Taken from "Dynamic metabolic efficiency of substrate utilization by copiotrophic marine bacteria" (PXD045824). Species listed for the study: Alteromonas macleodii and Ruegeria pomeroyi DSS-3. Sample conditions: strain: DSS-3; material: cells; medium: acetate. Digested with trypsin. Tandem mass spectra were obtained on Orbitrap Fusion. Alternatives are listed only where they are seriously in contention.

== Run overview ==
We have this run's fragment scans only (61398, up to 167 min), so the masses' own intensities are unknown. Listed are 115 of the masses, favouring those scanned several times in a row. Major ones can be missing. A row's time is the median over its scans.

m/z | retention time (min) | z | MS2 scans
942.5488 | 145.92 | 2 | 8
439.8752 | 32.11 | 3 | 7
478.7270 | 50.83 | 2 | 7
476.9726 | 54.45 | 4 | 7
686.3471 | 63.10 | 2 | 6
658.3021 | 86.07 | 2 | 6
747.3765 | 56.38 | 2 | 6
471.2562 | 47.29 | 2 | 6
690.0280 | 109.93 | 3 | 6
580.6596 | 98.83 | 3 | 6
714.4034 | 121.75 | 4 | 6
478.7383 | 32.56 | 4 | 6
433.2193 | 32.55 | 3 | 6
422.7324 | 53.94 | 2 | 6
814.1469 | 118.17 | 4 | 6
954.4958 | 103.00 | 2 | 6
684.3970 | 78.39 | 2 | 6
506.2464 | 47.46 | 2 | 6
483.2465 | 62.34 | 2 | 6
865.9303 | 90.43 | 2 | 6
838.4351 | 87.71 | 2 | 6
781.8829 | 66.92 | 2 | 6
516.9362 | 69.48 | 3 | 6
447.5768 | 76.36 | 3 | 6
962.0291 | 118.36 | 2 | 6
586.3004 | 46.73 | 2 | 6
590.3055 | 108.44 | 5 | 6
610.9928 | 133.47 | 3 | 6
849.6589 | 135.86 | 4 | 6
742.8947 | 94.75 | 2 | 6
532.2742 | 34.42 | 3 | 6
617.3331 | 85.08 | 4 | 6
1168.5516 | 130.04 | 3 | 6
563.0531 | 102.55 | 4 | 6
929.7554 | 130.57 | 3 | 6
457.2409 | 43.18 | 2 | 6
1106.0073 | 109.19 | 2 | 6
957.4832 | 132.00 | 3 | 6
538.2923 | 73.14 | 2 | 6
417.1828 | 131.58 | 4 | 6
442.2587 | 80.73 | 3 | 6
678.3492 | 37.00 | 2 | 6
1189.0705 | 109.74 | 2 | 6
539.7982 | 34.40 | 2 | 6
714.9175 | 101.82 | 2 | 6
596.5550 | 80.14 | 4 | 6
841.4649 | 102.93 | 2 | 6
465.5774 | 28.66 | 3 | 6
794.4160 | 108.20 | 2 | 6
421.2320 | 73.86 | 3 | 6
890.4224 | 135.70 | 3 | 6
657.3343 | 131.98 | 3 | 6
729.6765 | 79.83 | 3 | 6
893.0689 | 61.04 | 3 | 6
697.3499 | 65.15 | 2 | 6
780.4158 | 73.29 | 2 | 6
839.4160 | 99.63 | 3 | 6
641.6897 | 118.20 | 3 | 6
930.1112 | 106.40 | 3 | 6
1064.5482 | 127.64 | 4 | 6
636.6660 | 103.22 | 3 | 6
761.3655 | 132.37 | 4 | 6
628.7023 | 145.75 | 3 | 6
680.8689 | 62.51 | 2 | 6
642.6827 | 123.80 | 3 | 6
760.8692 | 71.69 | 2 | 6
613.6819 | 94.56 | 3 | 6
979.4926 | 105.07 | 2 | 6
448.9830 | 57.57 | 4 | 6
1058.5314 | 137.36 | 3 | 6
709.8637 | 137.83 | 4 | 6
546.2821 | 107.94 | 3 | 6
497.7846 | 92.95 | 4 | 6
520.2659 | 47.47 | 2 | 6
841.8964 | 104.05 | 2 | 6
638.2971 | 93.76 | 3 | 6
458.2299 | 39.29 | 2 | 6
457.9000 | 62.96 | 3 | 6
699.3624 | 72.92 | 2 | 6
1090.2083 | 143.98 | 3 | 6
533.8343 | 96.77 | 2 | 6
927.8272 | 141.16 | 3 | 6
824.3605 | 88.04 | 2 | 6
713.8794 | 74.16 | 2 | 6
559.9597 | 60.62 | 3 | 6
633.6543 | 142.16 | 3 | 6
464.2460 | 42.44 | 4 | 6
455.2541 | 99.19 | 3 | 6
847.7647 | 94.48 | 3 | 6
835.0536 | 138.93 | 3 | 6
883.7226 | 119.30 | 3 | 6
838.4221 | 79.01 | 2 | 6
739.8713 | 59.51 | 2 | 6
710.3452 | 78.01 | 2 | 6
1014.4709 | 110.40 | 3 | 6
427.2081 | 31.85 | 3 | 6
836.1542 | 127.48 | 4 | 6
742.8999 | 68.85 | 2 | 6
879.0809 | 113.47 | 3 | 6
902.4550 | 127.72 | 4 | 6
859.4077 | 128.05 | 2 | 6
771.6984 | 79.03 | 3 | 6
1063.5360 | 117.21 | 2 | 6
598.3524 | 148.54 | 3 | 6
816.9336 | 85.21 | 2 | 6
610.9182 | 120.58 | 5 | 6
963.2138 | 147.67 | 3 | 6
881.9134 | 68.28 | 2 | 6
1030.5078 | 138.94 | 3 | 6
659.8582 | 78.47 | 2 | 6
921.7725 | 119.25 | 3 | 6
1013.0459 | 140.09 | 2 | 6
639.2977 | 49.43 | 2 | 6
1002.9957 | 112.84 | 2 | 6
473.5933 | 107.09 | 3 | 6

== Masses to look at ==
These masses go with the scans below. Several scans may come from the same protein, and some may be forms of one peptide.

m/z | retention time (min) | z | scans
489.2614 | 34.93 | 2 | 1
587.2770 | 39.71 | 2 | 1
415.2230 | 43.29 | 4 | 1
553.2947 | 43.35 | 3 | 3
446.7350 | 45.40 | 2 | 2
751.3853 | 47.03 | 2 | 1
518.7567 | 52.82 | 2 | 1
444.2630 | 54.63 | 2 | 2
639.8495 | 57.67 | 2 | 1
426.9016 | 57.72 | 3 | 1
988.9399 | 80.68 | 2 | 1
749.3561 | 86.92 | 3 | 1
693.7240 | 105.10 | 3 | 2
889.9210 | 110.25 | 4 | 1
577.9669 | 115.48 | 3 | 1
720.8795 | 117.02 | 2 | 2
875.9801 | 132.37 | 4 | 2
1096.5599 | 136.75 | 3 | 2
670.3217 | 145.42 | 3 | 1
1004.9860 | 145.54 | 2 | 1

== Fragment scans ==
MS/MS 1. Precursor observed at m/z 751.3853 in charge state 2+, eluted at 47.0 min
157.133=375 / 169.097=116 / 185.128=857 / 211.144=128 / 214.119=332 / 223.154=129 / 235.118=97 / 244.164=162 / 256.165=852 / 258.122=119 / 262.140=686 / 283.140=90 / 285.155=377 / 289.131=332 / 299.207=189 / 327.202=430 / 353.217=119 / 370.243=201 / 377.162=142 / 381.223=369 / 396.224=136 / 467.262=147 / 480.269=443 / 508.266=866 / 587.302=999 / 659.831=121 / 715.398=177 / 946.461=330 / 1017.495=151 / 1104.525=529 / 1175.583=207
Explained peaks:
| m/z | ion |
|---|---|
| 262.140 | y_2 |
| 377.162 | y_3 |
| 587.302 | y_5 |
| 715.398 | y_6 |
| 946.461 | y_8 |
| 1017.495 | y_9 |
| 1104.525 | y_10 |
| 1175.583 | y_11 |
| 185.128 | b_2 |
| 256.165 | b_3 |
| 327.202 | b_4 |
| 467.262 | b_6-18 |
| 157.133 | a_2 |
| 299.207 | a_4 |
| 211.144 | int PI |
| 214.119 | int AAA |
| 285.155 | int AAAA |
| 289.131 | int C(cam)K |
Best candidate: LAAAASAAC(cam)KPIDDK
P(correct): 0.99
From: Xanthine dehydrogenase family protein, medium subunit (SPOA0412, Q5LKG9)

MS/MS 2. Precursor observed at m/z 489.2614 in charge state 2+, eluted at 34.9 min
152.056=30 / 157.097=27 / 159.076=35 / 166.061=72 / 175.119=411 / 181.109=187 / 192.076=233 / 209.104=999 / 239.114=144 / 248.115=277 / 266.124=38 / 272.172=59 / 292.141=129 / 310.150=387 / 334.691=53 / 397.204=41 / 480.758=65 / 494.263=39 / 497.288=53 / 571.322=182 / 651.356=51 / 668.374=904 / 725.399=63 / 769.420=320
Explained peaks:
| m/z | ion |
|---|---|
| 175.119 | y_1 |
| 571.322 | y_5 |
| 668.374 | y_6 |
| 334.691 | y_6^2+ |
| 769.420 | y_7 |
| 209.104 | b_2 |
| 310.150 | b_3 |
| 292.141 | b_3-18 |
| 181.109 | a_2 |
| 239.114 | int HT |
| 494.263 | int PPLAD |
Best candidate: AHTPPLADR
P(correct): 0.99
From: Serine protease, subtilase family (SPOA0205, Q5LL24)

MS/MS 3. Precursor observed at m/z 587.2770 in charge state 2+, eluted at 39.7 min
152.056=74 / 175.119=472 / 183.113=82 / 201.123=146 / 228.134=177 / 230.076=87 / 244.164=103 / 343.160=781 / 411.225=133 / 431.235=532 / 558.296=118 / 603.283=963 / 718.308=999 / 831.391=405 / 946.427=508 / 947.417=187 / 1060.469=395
Explained peaks:
| m/z | ion |
|---|---|
| 175.119 | y_1 |
| 431.235 | y_4 |
| 603.283 | y_6 |
| 718.308 | y_7 |
| 831.391 | y_8 |
| 946.427 | y_9 |
| 1060.469 | y_10 |
| 228.134 | b_2 |
| 343.160 | b_3 |
| 230.076 | int ND |
Best candidate: INDIDGDGQAR
P(correct): 0.99
From: Type I secretion target repeat protein (SPO1626, Q5LSY8)

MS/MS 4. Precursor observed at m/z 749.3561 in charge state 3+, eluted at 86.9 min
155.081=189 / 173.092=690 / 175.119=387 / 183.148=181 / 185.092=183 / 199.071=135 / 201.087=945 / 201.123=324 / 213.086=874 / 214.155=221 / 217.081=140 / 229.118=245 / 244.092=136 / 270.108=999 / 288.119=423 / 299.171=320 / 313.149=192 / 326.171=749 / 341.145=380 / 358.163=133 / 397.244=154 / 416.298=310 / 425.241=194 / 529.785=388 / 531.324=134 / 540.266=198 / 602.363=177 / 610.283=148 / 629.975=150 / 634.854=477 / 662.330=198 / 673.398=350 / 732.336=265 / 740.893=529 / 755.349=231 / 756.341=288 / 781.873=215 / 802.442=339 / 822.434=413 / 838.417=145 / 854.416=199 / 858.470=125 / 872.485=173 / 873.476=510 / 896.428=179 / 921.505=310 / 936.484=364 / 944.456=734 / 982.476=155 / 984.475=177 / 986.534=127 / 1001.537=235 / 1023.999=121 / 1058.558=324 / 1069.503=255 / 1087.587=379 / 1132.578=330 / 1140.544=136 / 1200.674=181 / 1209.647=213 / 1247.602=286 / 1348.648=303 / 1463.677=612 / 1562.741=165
Explained peaks:
| m/z | ion |
|---|---|
| 175.119 | y_1 |
| 416.298 | y_3 |
| 531.324 | y_4 |
| 602.363 | y_5 |
| 673.398 | y_6 |
| 802.442 | y_7 |
| 873.476 | y_8 |
| 1001.537 | y_9 |
| 1132.578 | y_10 |
| 1247.602 | y_11 |
| 1348.648 | y_12 |
| 1463.677 | y_13 |
| 732.336 | y_13^2+ |
| 1562.741 | y_14 |
| 781.873 | y_14^2+ |
| 838.417 | y_15^2+ |
| 944.456 | y_17^2+ |
| 201.087 | b_2 |
| 288.119 | b_3 |
| 270.108 | b_3-18 |
| 341.145 | b_4-18 |
| 173.092 | a_2 |
| 185.092 | int PD-28 |
| 199.071 | int ES-18 |
| 201.123 | int DL-28 |
| 213.086 | int PD |
| 217.081 | int ES |
| 229.118 | int DL |
| 326.171 | int PDL |
| 425.241 | int PDLV |
| 540.266 | int PDLVD |
Best candidate: AESAPDLVDTDMQAEAADKIR
P(correct): 0.99
From: Serine protease, subtilase family (SPOA0205, Q5LL24)

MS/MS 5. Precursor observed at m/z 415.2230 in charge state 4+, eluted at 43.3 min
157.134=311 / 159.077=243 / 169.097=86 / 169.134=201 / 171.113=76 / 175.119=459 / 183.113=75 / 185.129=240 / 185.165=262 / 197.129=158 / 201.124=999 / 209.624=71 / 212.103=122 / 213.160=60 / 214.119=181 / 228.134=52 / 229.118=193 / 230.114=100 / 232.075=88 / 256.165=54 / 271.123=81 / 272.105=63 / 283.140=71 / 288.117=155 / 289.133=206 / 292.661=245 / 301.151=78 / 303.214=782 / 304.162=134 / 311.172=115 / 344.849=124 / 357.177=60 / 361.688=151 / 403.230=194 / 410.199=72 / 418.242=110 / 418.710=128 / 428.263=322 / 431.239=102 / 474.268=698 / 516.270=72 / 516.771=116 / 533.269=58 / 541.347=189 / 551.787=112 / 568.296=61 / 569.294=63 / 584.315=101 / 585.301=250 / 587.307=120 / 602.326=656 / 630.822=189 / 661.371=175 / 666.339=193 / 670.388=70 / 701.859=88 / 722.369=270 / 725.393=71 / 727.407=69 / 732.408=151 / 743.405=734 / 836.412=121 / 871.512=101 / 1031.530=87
Compared with scan 1, the neutral mass is about 156.11 Da heavier. The peaks in common include that scan's b_2 and b_3. Moved by the same mass: scan 1's y_2 to 418.242 (y_3 here), y_3 to 533.269 (y_4 here), y_5 to 743.405 (y_6 here).
Explained peaks:
| m/z | ion |
|---|---|
| 175.119 | y_1 |
| 303.214 | y_2 |
| 418.242 | y_3 |
| 209.624 | y_3^2+ |
| 533.269 | y_4 |
| 743.405 | y_6 |
| 1031.530 | y_8 |
| 516.270 | y_8^2+ |
| 551.787 | y_9^2+ |
| 587.307 | y_10^2+ |
| 630.822 | y_11^2+ |
| 666.339 | y_12^2+ |
| 701.859 | y_13^2+ |
| 185.129 | b_2 |
| 256.165 | b_3 |
| 725.393 | y_6-18 |
| 157.134 | a_2 |
| 212.103 | int AAS-18 |
| 214.119 | int AAA |
| 230.114 | int AAS |
| 301.151 | int AAAS |
| 569.294 | int PIDDK |
Best candidate: LAAAASAAC(cam)KPIDDKR
P(correct): 0.99
From: Xanthine dehydrogenase family protein, medium subunit (SPOA0412, Q5LKG9)
Another precursor seems to contribute: DLQAVER (2+, m/z 415.72): b_2 229.118, y_2 304.162, b_3 357.177, y_3 403.230, y_4 474.268, y_5 602.326

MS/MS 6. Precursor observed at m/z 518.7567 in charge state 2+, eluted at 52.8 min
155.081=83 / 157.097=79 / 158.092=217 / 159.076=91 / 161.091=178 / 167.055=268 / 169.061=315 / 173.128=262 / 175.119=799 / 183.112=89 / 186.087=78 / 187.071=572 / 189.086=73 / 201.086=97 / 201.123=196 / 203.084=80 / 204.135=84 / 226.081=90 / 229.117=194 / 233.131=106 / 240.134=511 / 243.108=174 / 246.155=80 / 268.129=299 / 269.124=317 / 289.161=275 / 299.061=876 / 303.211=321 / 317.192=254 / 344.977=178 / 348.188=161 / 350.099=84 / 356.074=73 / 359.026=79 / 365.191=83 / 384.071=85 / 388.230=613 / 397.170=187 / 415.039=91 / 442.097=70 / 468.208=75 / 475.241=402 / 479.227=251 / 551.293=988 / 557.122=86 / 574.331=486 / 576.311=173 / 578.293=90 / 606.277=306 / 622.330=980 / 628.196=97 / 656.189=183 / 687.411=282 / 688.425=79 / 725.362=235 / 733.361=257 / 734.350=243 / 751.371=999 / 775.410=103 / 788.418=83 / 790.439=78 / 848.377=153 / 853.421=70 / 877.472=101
Explained peaks:
| m/z | ion |
|---|---|
| 175.119 | y_1 |
| 246.155 | y_2 |
| 317.192 | y_3 |
| 388.230 | y_4 |
| 551.293 | y_5 |
| 622.330 | y_6 |
| 751.371 | y_7 |
| 187.071 | b_2 |
| 158.092 | y_1-17 |
| 733.361 | y_7-18 |
| 734.350 | y_7-17 |
| 169.061 | b_2-18 |
| 268.129 | b_3-18 |
| 397.170 | b_4-18 |
| 468.208 | b_5-18 |
| 159.076 | a_2 |
| 157.097 | int GV |
| 201.086 | int EA |
| 201.123 | int VE-28 |
| 229.117 | int VE |
Best candidate: EGVEAYAAAR
P(correct): 0.99
From: Type I secretion target repeat protein (SPO1626, Q5LSY8)
Another precursor seems to contribute: TSNQMWGGR (2+, m/z 518.73): b_2 189.086, y_3 289.161, y_4 475.241, y_5 606.277, y_7 848.377

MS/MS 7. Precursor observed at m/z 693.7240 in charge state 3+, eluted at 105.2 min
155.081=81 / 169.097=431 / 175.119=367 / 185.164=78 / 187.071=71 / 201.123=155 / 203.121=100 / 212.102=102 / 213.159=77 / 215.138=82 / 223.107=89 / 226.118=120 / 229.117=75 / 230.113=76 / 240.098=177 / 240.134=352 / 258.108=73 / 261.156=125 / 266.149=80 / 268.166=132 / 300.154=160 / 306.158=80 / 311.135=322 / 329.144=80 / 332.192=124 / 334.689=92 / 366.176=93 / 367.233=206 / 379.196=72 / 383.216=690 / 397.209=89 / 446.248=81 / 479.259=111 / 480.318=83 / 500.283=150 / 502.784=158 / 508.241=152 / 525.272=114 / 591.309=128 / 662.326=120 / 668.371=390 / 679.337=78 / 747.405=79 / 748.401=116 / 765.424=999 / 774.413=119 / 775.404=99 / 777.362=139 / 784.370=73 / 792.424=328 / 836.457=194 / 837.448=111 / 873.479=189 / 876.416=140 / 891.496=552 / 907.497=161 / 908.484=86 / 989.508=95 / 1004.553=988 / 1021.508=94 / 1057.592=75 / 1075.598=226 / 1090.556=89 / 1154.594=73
Explained peaks:
| m/z | ion |
|---|---|
| 175.119 | y_1 |
| 500.283 | y_4 |
| 668.371 | y_6 |
| 334.689 | y_6^2+ |
| 765.424 | y_7 |
| 383.216 | y_7^2+ |
| 836.457 | y_8 |
| 907.497 | y_9 |
| 1004.553 | y_10 |
| 502.784 | y_10^2+ |
| 226.118 | b_2 |
| 525.272 | b_5 |
| 679.337 | b_7 |
| 792.424 | b_8 |
| 891.496 | b_9 |
| 1075.598 | b_11 |
| 747.405 | y_7-18 |
| 748.401 | y_7-17 |
| 379.196 | b_4-17 |
| 508.241 | b_5-17 |
| 774.413 | b_8-18 |
| 775.404 | b_8-17 |
| 873.479 | b_9-18 |
| 1057.592 | b_11-18 |
| 155.081 | int PG |
| 169.097 | int AP |
| 185.164 | int LV-28 |
| 187.071 | int GE |
| 201.123 | int LD-28 |
| 213.159 | int LV |
| 229.117 | int LD |
| 240.134 | int APA |
| 266.149 | int APP |
| 268.166 | int PLG |
| 300.154 | int LGE |
| 367.233 | int PGLV |
| 397.209 | int PLGE |
| 480.318 | int PGLVL |
| 591.309 | int PPAPLD |
Best candidate: QPLGEPGLVLAPAAPPAPLDR
P(correct): 0.99
From: Serine protease, subtilase family (SPOA0205, Q5LL24)

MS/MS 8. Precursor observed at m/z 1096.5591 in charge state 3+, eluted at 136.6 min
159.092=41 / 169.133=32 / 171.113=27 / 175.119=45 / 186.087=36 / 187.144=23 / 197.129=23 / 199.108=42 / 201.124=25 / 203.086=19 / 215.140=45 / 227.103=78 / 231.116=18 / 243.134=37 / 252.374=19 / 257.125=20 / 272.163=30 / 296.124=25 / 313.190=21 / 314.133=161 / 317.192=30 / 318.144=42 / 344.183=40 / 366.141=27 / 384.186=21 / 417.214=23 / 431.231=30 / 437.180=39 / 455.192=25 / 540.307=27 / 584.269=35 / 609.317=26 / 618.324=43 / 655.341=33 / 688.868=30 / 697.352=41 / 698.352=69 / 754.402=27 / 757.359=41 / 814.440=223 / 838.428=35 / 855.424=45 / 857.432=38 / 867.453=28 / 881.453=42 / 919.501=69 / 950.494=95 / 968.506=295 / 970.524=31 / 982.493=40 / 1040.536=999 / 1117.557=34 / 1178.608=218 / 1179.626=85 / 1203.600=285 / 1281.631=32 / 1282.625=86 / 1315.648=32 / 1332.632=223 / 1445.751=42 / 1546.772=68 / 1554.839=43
Explained peaks:
| m/z | ion |
|---|---|
| 175.119 | y_1 |
| 317.192 | y_3 |
| 618.324 | y_6 |
| 814.440 | y_8 |
| 1040.536 | y_10 |
| 1203.600 | y_11 |
| 1332.632 | y_12 |
| 1546.772 | y_14 |
| 171.113 | b_2 |
| 272.163 | b_3 |
| 655.341 | b_7 |
| 855.424 | b_9 |
| 968.506 | b_10 |
| 1281.631 | b_13 |
| 838.428 | y_15-18^2+ |
| 950.494 | b_10-18 |
| 169.133 | int PV-28 |
| 186.087 | int GQ |
| 187.144 | int TL-28 |
| 197.129 | int PV |
| 199.108 | int TP |
| 201.124 | int LS |
| 215.140 | int TL |
| 227.103 | int PE |
| 243.134 | int LE |
| 296.124 | int PTD-18 |
| 314.133 | int PTD |
| 344.183 | int TLE |
| 384.186 | int PTGQ |
| 584.269 | int PTGQEA |
Best candidate: VATPTGQEALPTDILSFTLEYPEPVTAEAAR
P(correct): 0.99
From: Serine protease, subtilase family (SPOA0205, Q5LL24)

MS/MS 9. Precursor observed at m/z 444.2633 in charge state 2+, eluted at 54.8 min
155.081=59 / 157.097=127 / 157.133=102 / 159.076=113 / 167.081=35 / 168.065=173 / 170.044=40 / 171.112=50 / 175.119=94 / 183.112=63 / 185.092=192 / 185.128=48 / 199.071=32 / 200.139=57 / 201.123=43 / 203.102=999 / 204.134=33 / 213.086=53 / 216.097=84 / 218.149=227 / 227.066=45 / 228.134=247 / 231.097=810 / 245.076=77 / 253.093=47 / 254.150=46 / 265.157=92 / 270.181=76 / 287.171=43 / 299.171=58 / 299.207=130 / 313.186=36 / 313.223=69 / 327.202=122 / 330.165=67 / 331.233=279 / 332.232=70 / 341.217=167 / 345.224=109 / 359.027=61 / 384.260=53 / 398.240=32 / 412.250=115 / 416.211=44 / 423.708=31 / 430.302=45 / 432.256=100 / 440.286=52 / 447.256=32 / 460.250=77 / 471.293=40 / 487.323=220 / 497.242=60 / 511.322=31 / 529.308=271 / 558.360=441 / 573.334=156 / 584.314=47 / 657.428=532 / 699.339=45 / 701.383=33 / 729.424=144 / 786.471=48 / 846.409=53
Explained peaks:
| m/z | ion |
|---|---|
| 218.149 | y_2 |
| 331.233 | y_3 |
| 430.302 | y_4 |
| 487.323 | y_5 |
| 558.360 | y_6 |
| 657.428 | y_7 |
| 786.471 | y_8 |
| 231.097 | b_2 |
| 330.165 | b_3 |
| 200.139 | y_2-18 |
| 201.123 | y_2-17 |
| 313.223 | y_3-18 |
| 213.086 | b_2-18 |
| 203.102 | a_2 |
| 157.097 | int GV |
| 157.133 | int LA-28 |
| 171.112 | int VA |
| 185.128 | int LA |
| 228.134 | int VAG |
| 270.181 | int GVL |
| 327.202 | int VAGV |
| 341.217 | int AGVL |
Best candidate: TEVAGVLAK
P(correct): 0.99
From: Xanthine dehydrogenase family protein, medium subunit (SPOA0412, Q5LKG9)

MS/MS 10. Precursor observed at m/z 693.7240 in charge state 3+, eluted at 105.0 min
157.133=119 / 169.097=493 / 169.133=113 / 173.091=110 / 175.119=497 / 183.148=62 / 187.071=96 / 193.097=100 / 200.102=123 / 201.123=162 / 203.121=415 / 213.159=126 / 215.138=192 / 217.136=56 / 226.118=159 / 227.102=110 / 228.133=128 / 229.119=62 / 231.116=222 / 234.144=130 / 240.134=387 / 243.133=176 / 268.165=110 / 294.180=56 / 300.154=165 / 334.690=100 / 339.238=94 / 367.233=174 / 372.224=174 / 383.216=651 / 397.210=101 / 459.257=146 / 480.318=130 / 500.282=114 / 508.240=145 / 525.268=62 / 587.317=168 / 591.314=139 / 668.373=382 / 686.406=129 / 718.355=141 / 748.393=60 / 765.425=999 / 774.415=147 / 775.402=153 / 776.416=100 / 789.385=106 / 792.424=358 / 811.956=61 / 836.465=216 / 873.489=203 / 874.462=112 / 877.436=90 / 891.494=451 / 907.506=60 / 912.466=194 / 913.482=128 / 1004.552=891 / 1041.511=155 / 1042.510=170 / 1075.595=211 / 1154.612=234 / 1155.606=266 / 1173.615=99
The same precursor as scan 7 and at about the same time. Recurring here: that scan's y_4, y_6, y_6^2+, y_7, y_7^2+, y_8, y_9 and y_10.
Explained peaks:
| m/z | ion |
|---|---|
| 175.119 | y_1 |
| 500.282 | y_4 |
| 668.373 | y_6 |
| 334.690 | y_6^2+ |
| 765.425 | y_7 |
| 383.216 | y_7^2+ |
| 836.465 | y_8 |
| 907.506 | y_9 |
| 1004.552 | y_10 |
| 226.118 | b_2 |
| 525.268 | b_5 |
| 792.424 | b_8 |
| 891.494 | b_9 |
| 748.393 | y_7-17 |
| 508.240 | b_5-17 |
| 774.415 | b_8-18 |
| 775.402 | b_8-17 |
| 873.489 | b_9-18 |
| 874.462 | b_9-17 |
| 169.097 | int AP |
| 187.071 | int GE |
| 201.123 | int LD-28 |
| 213.159 | int LV |
| 227.102 | int EP |
| 229.119 | int LD |
| 240.134 | int APA |
| 268.165 | int PLG |
| 300.154 | int LGE |
| 367.233 | int PGLV |
| 397.210 | int PLGE |
| 480.318 | int PGLVL |
| 591.314 | int PPAPLD |
Best candidate: QPLGEPGLVLAPAAPPAPLDR
P(correct): 0.99
From: Serine protease, subtilase family (SPOA0205, Q5LL24)
Another precursor seems to contribute: VQSSDVLVAQMEAMGASPQK (3+, m/z 692.67): b_2 228.133, y_3 372.224, y_4 459.257, y_6 587.317, y_7 718.355

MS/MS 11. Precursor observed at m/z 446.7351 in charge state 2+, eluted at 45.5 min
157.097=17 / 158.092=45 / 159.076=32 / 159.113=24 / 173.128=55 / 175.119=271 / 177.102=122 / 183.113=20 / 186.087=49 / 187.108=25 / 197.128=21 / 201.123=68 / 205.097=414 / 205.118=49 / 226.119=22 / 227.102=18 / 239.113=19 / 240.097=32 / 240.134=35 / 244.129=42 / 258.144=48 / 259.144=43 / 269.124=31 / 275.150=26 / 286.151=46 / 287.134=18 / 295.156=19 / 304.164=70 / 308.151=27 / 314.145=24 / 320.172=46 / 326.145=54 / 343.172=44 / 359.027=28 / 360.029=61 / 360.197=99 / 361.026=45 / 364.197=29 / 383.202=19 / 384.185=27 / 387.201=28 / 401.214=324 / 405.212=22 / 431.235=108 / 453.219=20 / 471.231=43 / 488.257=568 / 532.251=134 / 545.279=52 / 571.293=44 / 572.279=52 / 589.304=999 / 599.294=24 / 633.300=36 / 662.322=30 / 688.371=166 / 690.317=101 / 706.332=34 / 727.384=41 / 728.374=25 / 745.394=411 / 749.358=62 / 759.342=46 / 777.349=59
Explained peaks:
| m/z | ion |
|---|---|
| 175.119 | y_1 |
| 360.197 | y_3 |
| 431.235 | y_4 |
| 488.257 | y_5 |
| 589.304 | y_6 |
| 295.156 | y_6^2+ |
| 688.371 | y_7 |
| 745.394 | y_8 |
| 205.097 | b_2 |
| 304.164 | b_3 |
| 405.212 | b_4 |
| 158.092 | y_1-17 |
| 343.172 | y_3-17 |
| 471.231 | y_5-17 |
| 571.293 | y_6-18 |
| 727.384 | y_8-18 |
| 728.374 | y_8-17 |
| 364.197 | y_8-18^2+ |
| 286.151 | b_3-18 |
| 387.201 | b_4-18 |
| 572.279 | b_7-18 |
| 177.102 | a_2 |
| 157.097 | int GV |
| 159.076 | int TG |
| 173.128 | int VT-28 |
| 183.113 | int VT-18 |
| 186.087 | int GQ |
| 201.123 | int VT |
| 240.134 | int GVT-18 |
| 258.144 | int GVT |
| 287.134 | int TGAG |
| 314.145 | int GAGQ |
Best candidate: FGVTGAGQR
P(correct): 0.99
From: Serine protease, subtilase family (SPOA0205, Q5LL24)

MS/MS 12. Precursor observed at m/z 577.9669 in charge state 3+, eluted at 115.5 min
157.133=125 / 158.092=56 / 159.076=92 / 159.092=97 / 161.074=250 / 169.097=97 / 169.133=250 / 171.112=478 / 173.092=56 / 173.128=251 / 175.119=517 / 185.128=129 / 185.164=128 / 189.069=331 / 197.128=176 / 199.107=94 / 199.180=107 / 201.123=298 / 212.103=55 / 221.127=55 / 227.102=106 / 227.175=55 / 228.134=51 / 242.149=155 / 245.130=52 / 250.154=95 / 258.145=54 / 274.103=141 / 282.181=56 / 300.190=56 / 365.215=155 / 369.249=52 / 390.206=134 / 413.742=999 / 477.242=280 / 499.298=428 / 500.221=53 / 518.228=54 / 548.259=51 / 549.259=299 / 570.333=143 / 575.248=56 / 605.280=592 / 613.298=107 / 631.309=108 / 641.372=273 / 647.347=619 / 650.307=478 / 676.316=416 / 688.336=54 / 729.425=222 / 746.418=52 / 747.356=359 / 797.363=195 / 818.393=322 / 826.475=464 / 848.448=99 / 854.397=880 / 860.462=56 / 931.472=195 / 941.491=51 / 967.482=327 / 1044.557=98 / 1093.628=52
Explained peaks:
| m/z | ion |
|---|---|
| 175.119 | y_1 |
| 548.259 | y_4 |
| 605.280 | y_5 |
| 676.316 | y_6 |
| 747.356 | y_7 |
| 818.393 | y_8 |
| 931.472 | y_9 |
| 1044.557 | y_10 |
| 171.112 | b_2 |
| 258.145 | b_3 |
| 575.248 | b_6 |
| 688.336 | b_7 |
| 158.092 | y_1-17 |
| 274.103 | int SAD |
| 369.249 | int LLAA |
Best candidate: AVSADMILLAAAGNC(cam)VR
P(correct): 0.99
From: Serine protease, subtilase family (SPOA0205, Q5LL24)

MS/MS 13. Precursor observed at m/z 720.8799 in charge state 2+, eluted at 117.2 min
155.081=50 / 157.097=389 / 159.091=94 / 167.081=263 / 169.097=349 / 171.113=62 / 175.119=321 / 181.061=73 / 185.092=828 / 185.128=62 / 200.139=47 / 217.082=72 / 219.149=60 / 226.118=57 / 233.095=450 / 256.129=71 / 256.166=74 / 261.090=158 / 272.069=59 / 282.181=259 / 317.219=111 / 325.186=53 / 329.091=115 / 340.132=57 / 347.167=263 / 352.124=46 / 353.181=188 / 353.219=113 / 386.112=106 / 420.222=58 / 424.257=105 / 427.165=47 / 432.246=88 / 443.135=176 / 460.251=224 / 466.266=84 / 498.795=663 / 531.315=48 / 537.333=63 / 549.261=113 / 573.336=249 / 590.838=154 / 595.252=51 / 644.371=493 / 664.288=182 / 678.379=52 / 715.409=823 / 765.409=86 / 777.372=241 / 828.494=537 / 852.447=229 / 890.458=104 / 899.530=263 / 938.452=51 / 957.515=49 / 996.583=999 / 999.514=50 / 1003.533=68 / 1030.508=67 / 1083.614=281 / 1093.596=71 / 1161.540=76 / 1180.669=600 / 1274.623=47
Explained peaks:
| m/z | ion |
|---|---|
| 175.119 | y_1 |
| 347.167 | y_3 |
| 460.251 | y_4 |
| 573.336 | y_5 |
| 644.371 | y_6 |
| 715.409 | y_7 |
| 828.494 | y_8 |
| 899.530 | y_9 |
| 996.583 | y_10 |
| 498.795 | y_10^2+ |
| 1083.614 | y_11 |
| 1180.669 | y_12 |
| 590.838 | y_12^2+ |
| 261.090 | b_2 |
| 340.132 | b_3-18 |
| 427.165 | b_4-18 |
| 595.252 | b_6-18 |
| 233.095 | a_2 |
| 157.097 | int PS-28 |
| 167.081 | int PS-18 |
| 169.097 | int PA |
| 171.113 | int LG |
| 185.092 | int PS |
| 185.128 | int AL |
| 256.129 | int SPA |
| 256.166 | int ALA |
| 282.181 | int PAL |
| 353.181 | int PSPA |
| 353.219 | int PALA |
| 424.257 | int PALAA |
| 466.266 | int PSPAL |
Best candidate: EMPSPALAALLGDR
P(correct): 0.99
From: Serine protease, subtilase family (SPOA0205, Q5LL24)

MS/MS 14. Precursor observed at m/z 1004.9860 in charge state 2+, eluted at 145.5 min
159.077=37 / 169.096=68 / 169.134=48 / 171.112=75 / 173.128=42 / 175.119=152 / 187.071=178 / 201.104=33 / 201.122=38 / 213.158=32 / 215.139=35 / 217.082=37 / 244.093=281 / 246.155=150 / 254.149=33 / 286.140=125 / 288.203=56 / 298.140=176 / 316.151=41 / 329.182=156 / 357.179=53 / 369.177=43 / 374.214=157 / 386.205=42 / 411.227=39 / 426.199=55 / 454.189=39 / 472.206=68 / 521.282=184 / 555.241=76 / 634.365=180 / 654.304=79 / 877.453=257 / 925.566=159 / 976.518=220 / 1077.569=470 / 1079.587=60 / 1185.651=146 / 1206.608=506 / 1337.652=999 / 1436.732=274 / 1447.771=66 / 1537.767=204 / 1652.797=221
Explained peaks:
| m/z | ion |
|---|---|
| 175.119 | y_1 |
| 246.155 | y_2 |
| 374.214 | y_3 |
| 521.282 | y_4 |
| 634.365 | y_5 |
| 877.453 | y_7 |
| 976.518 | y_8 |
| 1077.569 | y_9 |
| 1206.608 | y_10 |
| 1337.652 | y_11 |
| 1436.732 | y_12 |
| 1537.767 | y_13 |
| 1652.797 | y_14 |
| 187.071 | b_2 |
| 244.093 | b_3 |
| 357.179 | b_4 |
| 472.206 | b_5 |
| 454.189 | b_5-18 |
| 555.241 | b_6-18 |
| 654.304 | b_7-18 |
| 159.077 | a_2 |
| 329.182 | a_4 |
| 171.112 | int GL |
| 173.128 | int TV-28 |
| 201.122 | int TV |
| 217.082 | int DT |
| 286.140 | int GLD |
| 298.140 | int DTV-18 |
| 316.151 | int DTV |
Best candidate: GEGLDTVMETVNELFQAR
P(correct): 0.99
From: Serine protease, subtilase family (SPOA0205, Q5LL24)

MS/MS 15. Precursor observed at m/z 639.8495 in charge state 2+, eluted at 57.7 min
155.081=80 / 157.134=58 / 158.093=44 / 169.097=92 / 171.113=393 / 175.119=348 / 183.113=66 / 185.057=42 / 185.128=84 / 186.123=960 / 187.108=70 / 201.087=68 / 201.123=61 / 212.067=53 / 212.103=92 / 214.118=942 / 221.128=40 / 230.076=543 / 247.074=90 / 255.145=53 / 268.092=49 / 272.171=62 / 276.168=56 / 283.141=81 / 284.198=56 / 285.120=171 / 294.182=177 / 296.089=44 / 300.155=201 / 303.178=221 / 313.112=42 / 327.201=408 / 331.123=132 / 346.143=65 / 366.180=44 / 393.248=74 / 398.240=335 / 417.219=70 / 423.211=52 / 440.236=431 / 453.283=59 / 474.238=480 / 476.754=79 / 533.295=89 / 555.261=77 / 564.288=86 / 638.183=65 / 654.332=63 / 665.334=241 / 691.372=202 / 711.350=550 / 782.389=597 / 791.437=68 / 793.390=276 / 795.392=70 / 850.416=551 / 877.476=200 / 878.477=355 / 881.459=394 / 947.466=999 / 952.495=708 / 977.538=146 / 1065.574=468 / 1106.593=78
Explained peaks:
| m/z | ion |
|---|---|
| 175.119 | y_1 |
| 303.178 | y_3 |
| 440.236 | y_4 |
| 555.261 | y_5 |
| 654.332 | y_6 |
| 711.350 | y_7 |
| 782.389 | y_8 |
| 881.459 | y_9 |
| 952.495 | y_10 |
| 476.754 | y_10^2+ |
| 1065.574 | y_11 |
| 533.295 | y_11^2+ |
| 214.118 | b_2 |
| 327.201 | b_3 |
| 398.240 | b_4 |
| 158.093 | y_1-17 |
| 423.211 | y_4-17 |
| 186.123 | a_2 |
| 157.134 | int IA-28 |
| 171.113 | int AV |
| 185.128 | int IA |
| 284.198 | int VIA |
Best candidate: NVIAVAGVDHAGR
P(correct): 0.99
From: Serine protease, subtilase family (SPOA0205, Q5LL24)
Another precursor seems to contribute: DNTPGGATFNGAR (2+, m/z 639.30): b_2 230.076, b_3 331.123, y_4 417.219, y_5 564.288, y_6 665.334, y_8 793.390, y_9 850.416, y_10 947.466

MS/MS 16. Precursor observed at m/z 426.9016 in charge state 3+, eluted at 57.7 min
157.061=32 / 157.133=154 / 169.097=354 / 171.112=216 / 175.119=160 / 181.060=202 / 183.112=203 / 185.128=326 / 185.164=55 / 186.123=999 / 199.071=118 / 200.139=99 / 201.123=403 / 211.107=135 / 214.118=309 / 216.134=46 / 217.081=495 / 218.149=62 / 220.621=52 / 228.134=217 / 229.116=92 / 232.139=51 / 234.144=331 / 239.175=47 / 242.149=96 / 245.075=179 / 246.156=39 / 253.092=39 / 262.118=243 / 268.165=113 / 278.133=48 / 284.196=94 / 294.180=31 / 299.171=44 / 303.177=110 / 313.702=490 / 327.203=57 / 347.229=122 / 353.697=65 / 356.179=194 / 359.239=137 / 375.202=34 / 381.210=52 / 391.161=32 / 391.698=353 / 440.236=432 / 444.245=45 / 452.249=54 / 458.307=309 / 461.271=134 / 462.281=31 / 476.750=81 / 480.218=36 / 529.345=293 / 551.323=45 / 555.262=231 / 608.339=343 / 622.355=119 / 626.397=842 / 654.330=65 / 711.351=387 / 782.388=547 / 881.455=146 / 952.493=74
The same neutral mass as scan 15, at another charge and at about the same time. Recurring here: scan 15's y_4, y_5, y_6, y_7, y_8, y_9, y_10 and y_10^2+.
Explained peaks:
| m/z | ion |
|---|---|
| 175.119 | y_1 |
| 232.139 | y_2 |
| 303.177 | y_3 |
| 440.236 | y_4 |
| 220.621 | y_4^2+ |
| 555.262 | y_5 |
| 278.133 | y_5^2+ |
| 654.330 | y_6 |
| 711.351 | y_7 |
| 356.179 | y_7^2+ |
| 782.388 | y_8 |
| 391.698 | y_8^2+ |
| 881.455 | y_9 |
| 952.493 | y_10 |
| 476.750 | y_10^2+ |
| 214.118 | b_2 |
| 327.203 | b_3 |
| 381.210 | b_4-17 |
| 551.323 | b_6-17 |
| 608.339 | b_7-17 |
| 186.123 | a_2 |
| 228.134 | int VAG |
| 242.149 | int AVA |
| 284.196 | int VIA |
| 299.171 | int AVAG |
Best candidate: NVIAVAGVDHAGR
P(correct): 0.99
From: Serine protease, subtilase family (SPOA0205, Q5LL24)

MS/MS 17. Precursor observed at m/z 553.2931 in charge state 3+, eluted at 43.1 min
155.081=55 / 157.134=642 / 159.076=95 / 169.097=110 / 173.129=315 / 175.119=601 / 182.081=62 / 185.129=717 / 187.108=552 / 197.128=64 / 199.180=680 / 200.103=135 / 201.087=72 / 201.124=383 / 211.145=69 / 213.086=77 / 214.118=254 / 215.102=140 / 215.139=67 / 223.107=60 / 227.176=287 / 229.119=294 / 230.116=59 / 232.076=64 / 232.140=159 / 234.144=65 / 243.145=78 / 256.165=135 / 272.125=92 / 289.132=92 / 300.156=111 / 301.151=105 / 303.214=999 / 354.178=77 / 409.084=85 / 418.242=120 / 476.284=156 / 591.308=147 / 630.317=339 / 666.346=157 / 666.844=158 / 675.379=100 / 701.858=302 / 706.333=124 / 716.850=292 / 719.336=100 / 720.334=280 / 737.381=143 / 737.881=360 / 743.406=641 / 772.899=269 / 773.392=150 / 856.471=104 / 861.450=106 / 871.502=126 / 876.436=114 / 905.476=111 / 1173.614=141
Same neutral mass as scan 5, in a different charge state and at about the same time. Recurring here: scan 5's b_2, b_3, y_1, y_2, y_3, y_6, y_12^2+ and y_13^2+.
Explained peaks:
| m/z | ion |
|---|---|
| 175.119 | y_1 |
| 303.214 | y_2 |
| 418.242 | y_3 |
| 743.406 | y_6 |
| 871.502 | y_7 |
| 1173.614 | y_10 |
| 666.346 | y_12^2+ |
| 701.858 | y_13^2+ |
| 737.381 | y_14^2+ |
| 772.899 | y_15^2+ |
| 185.129 | b_2 |
| 256.165 | b_3 |
| 157.134 | a_2 |
| 159.076 | int AS |
| 201.124 | int ID-28 |
| 211.145 | int PI |
| 214.118 | int AAA |
| 229.119 | int ID |
| 230.116 | int AAS |
| 232.076 | int AC(cam) |
| 289.132 | int C(cam)K |
| 301.151 | int AAAS |
| 666.844 | y_12^2+ M+1 |
Best candidate: LAAAASAAC(cam)KPIDDKR
P(correct): 0.99
From: Xanthine dehydrogenase family protein, medium subunit (SPOA0412, Q5LKG9)

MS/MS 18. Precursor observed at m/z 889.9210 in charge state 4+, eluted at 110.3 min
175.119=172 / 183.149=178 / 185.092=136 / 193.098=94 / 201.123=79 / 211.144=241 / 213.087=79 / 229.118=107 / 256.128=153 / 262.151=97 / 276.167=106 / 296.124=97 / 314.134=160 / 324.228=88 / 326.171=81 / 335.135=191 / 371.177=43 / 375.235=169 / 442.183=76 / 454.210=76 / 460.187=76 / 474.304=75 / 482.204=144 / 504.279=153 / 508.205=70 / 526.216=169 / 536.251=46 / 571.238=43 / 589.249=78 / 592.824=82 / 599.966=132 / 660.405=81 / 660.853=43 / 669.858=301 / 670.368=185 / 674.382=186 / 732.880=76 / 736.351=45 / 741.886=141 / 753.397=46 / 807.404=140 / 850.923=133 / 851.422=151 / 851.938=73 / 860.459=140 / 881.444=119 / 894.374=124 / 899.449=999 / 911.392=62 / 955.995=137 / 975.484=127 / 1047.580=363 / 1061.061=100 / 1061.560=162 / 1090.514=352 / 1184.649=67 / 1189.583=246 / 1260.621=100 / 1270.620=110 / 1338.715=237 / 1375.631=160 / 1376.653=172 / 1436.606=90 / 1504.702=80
Explained peaks:
| m/z | ion |
|---|---|
| 175.119 | y_1 |
| 262.151 | y_2 |
| 375.235 | y_3 |
| 474.304 | y_4 |
| 660.405 | y_6 |
| 1047.580 | y_11 |
| 1184.649 | y_12 |
| 592.824 | y_12^2+ |
| 1338.715 | y_14 |
| 669.858 | y_14^2+ |
| 741.886 | y_16^2+ |
| 807.404 | y_17^2+ |
| 850.923 | y_18^2+ |
| 899.449 | y_19^2+ |
| 599.966 | y_19^3+ |
| 955.995 | y_20^2+ |
| 1061.061 | y_22^2+ |
| 335.135 | b_3 |
| 482.204 | b_4 |
| 911.392 | b_8 |
| 1436.606 | b_13 |
| 660.853 | y_14-18^2+ |
| 732.880 | y_16-18^2+ |
| 193.098 | a_2 |
| 454.210 | a_4 |
| 183.149 | int PL-28 |
| 185.092 | int PS |
| 201.123 | int IS |
| 211.144 | int PL |
| 213.087 | int PD |
| 296.124 | int TPD-18 |
| 314.134 | int TPD |
| 324.228 | int PLL |
| 326.171 | int DPL |
| 460.187 | int PSMGS |
| 526.216 | int PDPTD |
| 851.422 | y_18^2+ M+1 |
| 1061.560 | y_22^2+ M+1 |
Best candidate: GYNFVDNTPDPTDPLLPSMGSPGHGTGTASVVISR
P(correct): 0.90
From: Serine protease, subtilase family (SPOA0205, Q5LL24)

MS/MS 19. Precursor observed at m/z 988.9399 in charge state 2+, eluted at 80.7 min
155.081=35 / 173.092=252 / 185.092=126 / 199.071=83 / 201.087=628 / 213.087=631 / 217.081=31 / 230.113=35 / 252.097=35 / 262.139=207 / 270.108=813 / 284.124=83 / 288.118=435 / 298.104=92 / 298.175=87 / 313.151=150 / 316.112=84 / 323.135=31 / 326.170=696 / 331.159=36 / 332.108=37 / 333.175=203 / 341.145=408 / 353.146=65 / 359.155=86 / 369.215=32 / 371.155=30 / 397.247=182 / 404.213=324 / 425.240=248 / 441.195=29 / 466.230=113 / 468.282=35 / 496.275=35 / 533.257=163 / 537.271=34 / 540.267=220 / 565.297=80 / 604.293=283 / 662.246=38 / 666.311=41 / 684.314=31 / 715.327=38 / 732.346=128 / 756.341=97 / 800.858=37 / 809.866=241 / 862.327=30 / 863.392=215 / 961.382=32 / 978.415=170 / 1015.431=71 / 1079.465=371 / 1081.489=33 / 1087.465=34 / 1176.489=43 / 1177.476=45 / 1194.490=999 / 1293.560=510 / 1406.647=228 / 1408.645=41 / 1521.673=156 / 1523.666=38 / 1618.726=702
Relative to scan 4, the neutral mass is about 269.18 Da lighter. Shared peaks include that scan's b_2 and b_3. Moved by the same mass: that scan's y_4 to 262.139 (y_2 here), y_5 to 333.175 (y_3 here), y_6 to 404.213 (y_4 here), y_7 to 533.257 (y_5 here), y_8 to 604.293 (y_6 here).
Explained peaks:
| m/z | ion |
|---|---|
| 262.139 | y_2 |
| 333.175 | y_3 |
| 404.213 | y_4 |
| 533.257 | y_5 |
| 604.293 | y_6 |
| 732.346 | y_7 |
| 863.392 | y_8 |
| 978.415 | y_9 |
| 1079.465 | y_10 |
| 1194.490 | y_11 |
| 1293.560 | y_12 |
| 1406.647 | y_13 |
| 1521.673 | y_14 |
| 1618.726 | y_15 |
| 809.866 | y_15^2+ |
| 201.087 | b_2 |
| 288.118 | b_3 |
| 359.155 | b_4 |
| 684.314 | b_7 |
| 715.327 | y_7-17 |
| 961.382 | y_9-17 |
| 1176.489 | y_11-18 |
| 1177.476 | y_11-17 |
| 800.858 | y_15-18^2+ |
| 270.108 | b_3-18 |
| 341.145 | b_4-18 |
| 666.311 | b_7-18 |
| 173.092 | a_2 |
| 331.159 | a_4 |
| 185.092 | int PD-28 |
| 199.071 | int ES-18 |
| 213.087 | int PD |
| 217.081 | int ES |
| 284.124 | int APD |
| 326.170 | int PDL |
| 332.108 | int DTD |
| 371.155 | int SAPD |
| 425.240 | int PDLV |
| 540.267 | int PDLVD |
Best candidate: AESAPDLVDTDMQAEAADK
P(correct): 0.99
From: Serine protease, subtilase family (SPOA0205, Q5LL24)

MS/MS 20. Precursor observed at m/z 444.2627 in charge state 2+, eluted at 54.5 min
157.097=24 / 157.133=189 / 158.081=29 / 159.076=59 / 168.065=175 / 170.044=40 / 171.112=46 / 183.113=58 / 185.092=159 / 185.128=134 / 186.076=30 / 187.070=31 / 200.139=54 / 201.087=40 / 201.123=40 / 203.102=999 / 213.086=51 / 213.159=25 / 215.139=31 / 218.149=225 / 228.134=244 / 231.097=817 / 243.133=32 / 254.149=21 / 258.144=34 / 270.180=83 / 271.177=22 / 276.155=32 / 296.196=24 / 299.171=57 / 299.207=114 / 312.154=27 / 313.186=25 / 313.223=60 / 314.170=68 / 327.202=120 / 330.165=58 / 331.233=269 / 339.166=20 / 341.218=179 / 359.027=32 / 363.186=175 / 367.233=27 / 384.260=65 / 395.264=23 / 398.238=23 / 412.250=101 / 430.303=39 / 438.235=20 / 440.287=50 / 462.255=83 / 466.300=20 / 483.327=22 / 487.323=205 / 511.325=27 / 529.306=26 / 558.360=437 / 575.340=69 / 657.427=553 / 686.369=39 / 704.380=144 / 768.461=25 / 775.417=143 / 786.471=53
Same precursor as scan 9 and at about the same time. Shared peaks include scan 9's b_3, y_2, y_3, y_4, y_5, y_6, y_7 and y_8.
Explained peaks:
| m/z | ion |
|---|---|
| 218.149 | y_2 |
| 331.233 | y_3 |
| 430.303 | y_4 |
| 487.323 | y_5 |
| 558.360 | y_6 |
| 657.427 | y_7 |
| 786.471 | y_8 |
| 231.097 | b_2 |
| 330.165 | b_3 |
| 200.139 | y_2-18 |
| 201.123 | y_2-17 |
| 313.223 | y_3-18 |
| 768.461 | y_8-18 |
| 213.086 | b_2-18 |
| 312.154 | b_3-18 |
| 203.102 | a_2 |
| 157.097 | int GV |
| 171.112 | int VA |
| 213.159 | int VL |
| 228.134 | int VAG |
| 270.180 | int GVL |
| 327.202 | int VAGV |
| 341.218 | int AGVL |
Best candidate: TEVAGVLAK
P(correct): 0.99
From: Xanthine dehydrogenase family protein, medium subunit (SPOA0412, Q5LKG9)
Another precursor seems to contribute: LAELVSEK (2+, m/z 444.76): b_2 185.128, y_2 276.155, b_3 314.170, y_3 363.186, y_4 462.255, y_5 575.340, y_6 704.380, y_7 775.417

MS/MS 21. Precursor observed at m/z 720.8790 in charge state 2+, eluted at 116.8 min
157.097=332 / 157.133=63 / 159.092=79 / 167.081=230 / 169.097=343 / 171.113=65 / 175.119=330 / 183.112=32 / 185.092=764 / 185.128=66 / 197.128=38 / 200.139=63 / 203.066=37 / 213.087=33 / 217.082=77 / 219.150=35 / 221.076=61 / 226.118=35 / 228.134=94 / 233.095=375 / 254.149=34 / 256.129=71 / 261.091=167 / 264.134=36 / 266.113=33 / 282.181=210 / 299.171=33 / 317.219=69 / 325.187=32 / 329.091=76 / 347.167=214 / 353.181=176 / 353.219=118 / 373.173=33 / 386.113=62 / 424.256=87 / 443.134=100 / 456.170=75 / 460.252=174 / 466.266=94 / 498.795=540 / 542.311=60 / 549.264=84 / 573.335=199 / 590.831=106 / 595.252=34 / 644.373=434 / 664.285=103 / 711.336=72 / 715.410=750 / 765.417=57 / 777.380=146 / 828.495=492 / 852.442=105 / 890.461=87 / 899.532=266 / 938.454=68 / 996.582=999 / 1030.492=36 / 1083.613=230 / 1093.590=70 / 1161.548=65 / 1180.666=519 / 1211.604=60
The same precursor as scan 13 and at about the same time. Shared peaks include that scan's y_6, y_7, y_8, y_9, y_10, y_10^2+, y_11 and y_12.
Explained peaks:
| m/z | ion |
|---|---|
| 175.119 | y_1 |
| 347.167 | y_3 |
| 460.252 | y_4 |
| 573.335 | y_5 |
| 644.373 | y_6 |
| 715.410 | y_7 |
| 828.495 | y_8 |
| 899.532 | y_9 |
| 996.582 | y_10 |
| 498.795 | y_10^2+ |
| 1083.613 | y_11 |
| 542.311 | y_11^2+ |
| 1180.666 | y_12 |
| 261.091 | b_2 |
| 595.252 | b_6-18 |
| 233.095 | a_2 |
| 157.097 | int PS-28 |
| 157.133 | int AL-28 |
| 167.081 | int PS-18 |
| 169.097 | int PA |
| 171.113 | int LG |
| 185.092 | int PS |
| 185.128 | int AL |
| 256.129 | int SPA |
| 282.181 | int PAL |
| 353.181 | int PSPA |
| 353.219 | int PALA |
| 424.256 | int PALAA |
| 466.266 | int PSPAL |
Best candidate: EMPSPALAALLGDR
P(correct): 0.99
From: Serine protease, subtilase family (SPOA0205, Q5LL24)

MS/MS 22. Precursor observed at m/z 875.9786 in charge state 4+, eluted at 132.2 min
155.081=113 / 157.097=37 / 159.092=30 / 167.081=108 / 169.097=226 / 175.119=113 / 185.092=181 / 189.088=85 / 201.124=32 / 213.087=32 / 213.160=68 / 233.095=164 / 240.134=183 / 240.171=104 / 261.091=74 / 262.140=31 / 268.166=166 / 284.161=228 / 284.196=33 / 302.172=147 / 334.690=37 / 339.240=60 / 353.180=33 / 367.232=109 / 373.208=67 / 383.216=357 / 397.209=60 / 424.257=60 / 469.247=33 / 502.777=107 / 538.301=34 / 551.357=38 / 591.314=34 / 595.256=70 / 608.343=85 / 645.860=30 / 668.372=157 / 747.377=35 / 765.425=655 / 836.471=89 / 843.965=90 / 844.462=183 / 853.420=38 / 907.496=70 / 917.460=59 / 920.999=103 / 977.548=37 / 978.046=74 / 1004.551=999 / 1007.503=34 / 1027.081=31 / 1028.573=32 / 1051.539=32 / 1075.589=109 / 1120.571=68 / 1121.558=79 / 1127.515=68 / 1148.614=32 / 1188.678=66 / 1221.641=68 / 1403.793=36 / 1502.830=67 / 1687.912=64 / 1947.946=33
Compared with scan 7, this peptide measures about 1421.74 Da heavier. The peaks in common include that scan's y_1, y_6, y_6^2+, y_7, y_7^2+, y_9, y_10 and y_10^2+.
Explained peaks:
| m/z | ion |
|---|---|
| 175.119 | y_1 |
| 668.372 | y_6 |
| 334.690 | y_6^2+ |
| 765.425 | y_7 |
| 383.216 | y_7^2+ |
| 907.496 | y_9 |
| 1004.551 | y_10 |
| 502.777 | y_10^2+ |
| 1075.589 | y_11 |
| 538.301 | y_11^2+ |
| 1188.678 | y_12 |
| 261.091 | b_2 |
| 595.256 | b_6-18 |
| 1148.614 | b_23-17^2+ |
| 233.095 | a_2 |
| 155.081 | int PG |
| 157.097 | int PS-28 |
| 167.081 | int PS-18 |
| 169.097 | int PA |
| 185.092 | int PS |
| 213.160 | int LV |
| 240.134 | int APA |
| 268.166 | int PLG |
| 284.196 | int LLG |
| 353.180 | int PSPA |
| 367.232 | int PGLV |
| 397.209 | int PLGE |
| 424.257 | int PALAA |
| 551.357 | int PGLVLA |
| 591.314 | int PPAPLD |
Best candidate: EMPSPALAALLGDRQPLGEPGLVLAPAAPPAPLDR
P(correct): 0.90
From: Serine protease, subtilase family (SPOA0205, Q5LL24)

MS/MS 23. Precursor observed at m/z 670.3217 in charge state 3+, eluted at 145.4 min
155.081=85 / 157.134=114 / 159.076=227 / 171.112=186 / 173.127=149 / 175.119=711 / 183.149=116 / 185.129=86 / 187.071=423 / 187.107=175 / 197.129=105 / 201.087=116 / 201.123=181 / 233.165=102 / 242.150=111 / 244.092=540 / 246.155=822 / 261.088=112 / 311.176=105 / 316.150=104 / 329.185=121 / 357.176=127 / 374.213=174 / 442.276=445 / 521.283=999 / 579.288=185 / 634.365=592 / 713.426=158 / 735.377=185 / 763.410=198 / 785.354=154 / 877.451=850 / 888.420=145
Same neutral mass as scan 14, in a different charge state and at about the same time. Recurring here: scan 14's b_3, b_4, y_1, y_2, y_3, y_4, y_5 and y_7.
Explained peaks:
| m/z | ion |
|---|---|
| 175.119 | y_1 |
| 246.155 | y_2 |
| 374.213 | y_3 |
| 521.283 | y_4 |
| 634.365 | y_5 |
| 763.410 | y_6 |
| 877.451 | y_7 |
| 187.071 | b_2 |
| 244.092 | b_3 |
| 357.176 | b_4 |
| 785.354 | b_8-18 |
| 159.076 | a_2 |
| 171.112 | int GL |
| 173.127 | int TV-28 |
| 201.123 | int TV |
| 261.088 | int ME |
| 316.150 | int DTV |
Best candidate: GEGLDTVMETVNELFQAR
P(correct): 0.90
From: Serine protease, subtilase family (SPOA0205, Q5LL24)

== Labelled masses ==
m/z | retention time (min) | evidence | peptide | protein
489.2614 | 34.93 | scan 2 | AHTPPLADR | Serine protease, subtilase family (Q5LL24)
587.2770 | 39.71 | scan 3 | INDIDGDGQAR | Type I secretion target repeat protein (Q5LSY8)
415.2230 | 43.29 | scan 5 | LAAAASAAC(cam)KPIDDKR | Xanthine dehydrogenase family protein, medium subunit (Q5LKG9)
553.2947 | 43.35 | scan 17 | LAAAASAAC(cam)KPIDDKR | Xanthine dehydrogenase family protein, medium subunit (Q5LKG9)
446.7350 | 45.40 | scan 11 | FGVTGAGQR | Serine protease, subtilase family (Q5LL24)
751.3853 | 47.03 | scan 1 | LAAAASAAC(cam)KPIDDK | Xanthine dehydrogenase family protein, medium subunit (Q5LKG9)
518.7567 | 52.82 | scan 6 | EGVEAYAAAR | Type I secretion target repeat protein (Q5LSY8)
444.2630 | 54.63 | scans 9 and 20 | TEVAGVLAK | Xanthine dehydrogenase family protein, medium subunit (Q5LKG9)
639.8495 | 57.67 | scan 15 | NVIAVAGVDHAGR | Serine protease, subtilase family (Q5LL24)
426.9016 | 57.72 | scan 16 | NVIAVAGVDHAGR | Serine protease, subtilase family (Q5LL24)
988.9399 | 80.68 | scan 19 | AESAPDLVDTDMQAEAADK | Serine protease, subtilase family (Q5LL24)
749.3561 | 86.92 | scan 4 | AESAPDLVDTDMQAEAADKIR | Serine protease, subtilase family (Q5LL24)
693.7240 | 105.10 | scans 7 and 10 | QPLGEPGLVLAPAAPPAPLDR | Serine protease, subtilase family (Q5LL24)
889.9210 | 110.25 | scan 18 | GYNFVDNTPDPTDPLLPSMGSPGHGTGTASVVISR | Serine protease, subtilase family (Q5LL24)
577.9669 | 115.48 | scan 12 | AVSADMILLAAAGNC(cam)VR | Serine protease, subtilase family (Q5LL24)
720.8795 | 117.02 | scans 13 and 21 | EMPSPALAALLGDR | Serine protease, subtilase family (Q5LL24)
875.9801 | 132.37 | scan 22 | EMPSPALAALLGDRQPLGEPGLVLAPAAPPAPLDR | Serine protease, subtilase family (Q5LL24)
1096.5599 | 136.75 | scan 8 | VATPTGQEALPTDILSFTLEYPEPVTAEAAR | Serine protease, subtilase family (Q5LL24)
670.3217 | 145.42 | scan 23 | GEGLDTVMETVNELFQAR | Serine protease, subtilase family (Q5LL24)
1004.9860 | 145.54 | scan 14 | GEGLDTVMETVNELFQAR | Serine protease, subtilase family (Q5LL24)

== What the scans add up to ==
- Scans 1, 5, 9, 17 and 20: 3 peptides of Xanthine dehydrogenase family protein, medium subunit (SPOA0412, Q5LKG9). These scans cover residues 243-258 and 265-273 of its 293 residues.
- Scans 2, 4, 7, 8, 10, 11, 12, 13, 14, 15, 16, 18, 19, 21, 22 and 23: 12 peptides of Serine protease, subtilase family (SPOA0205, Q5LL24). These scans cover residues 11-41, 129-137, 153-161, 184-218, 284-300, 310-322, 493-527 and 557-595 of its 921 residues.
- Scans 3 and 6: 2 peptides of Type I secretion target repeat protein (SPO1626, Q5LSY8). These scans cover residues 432-442 and 1250-1259 of its 1271 residues.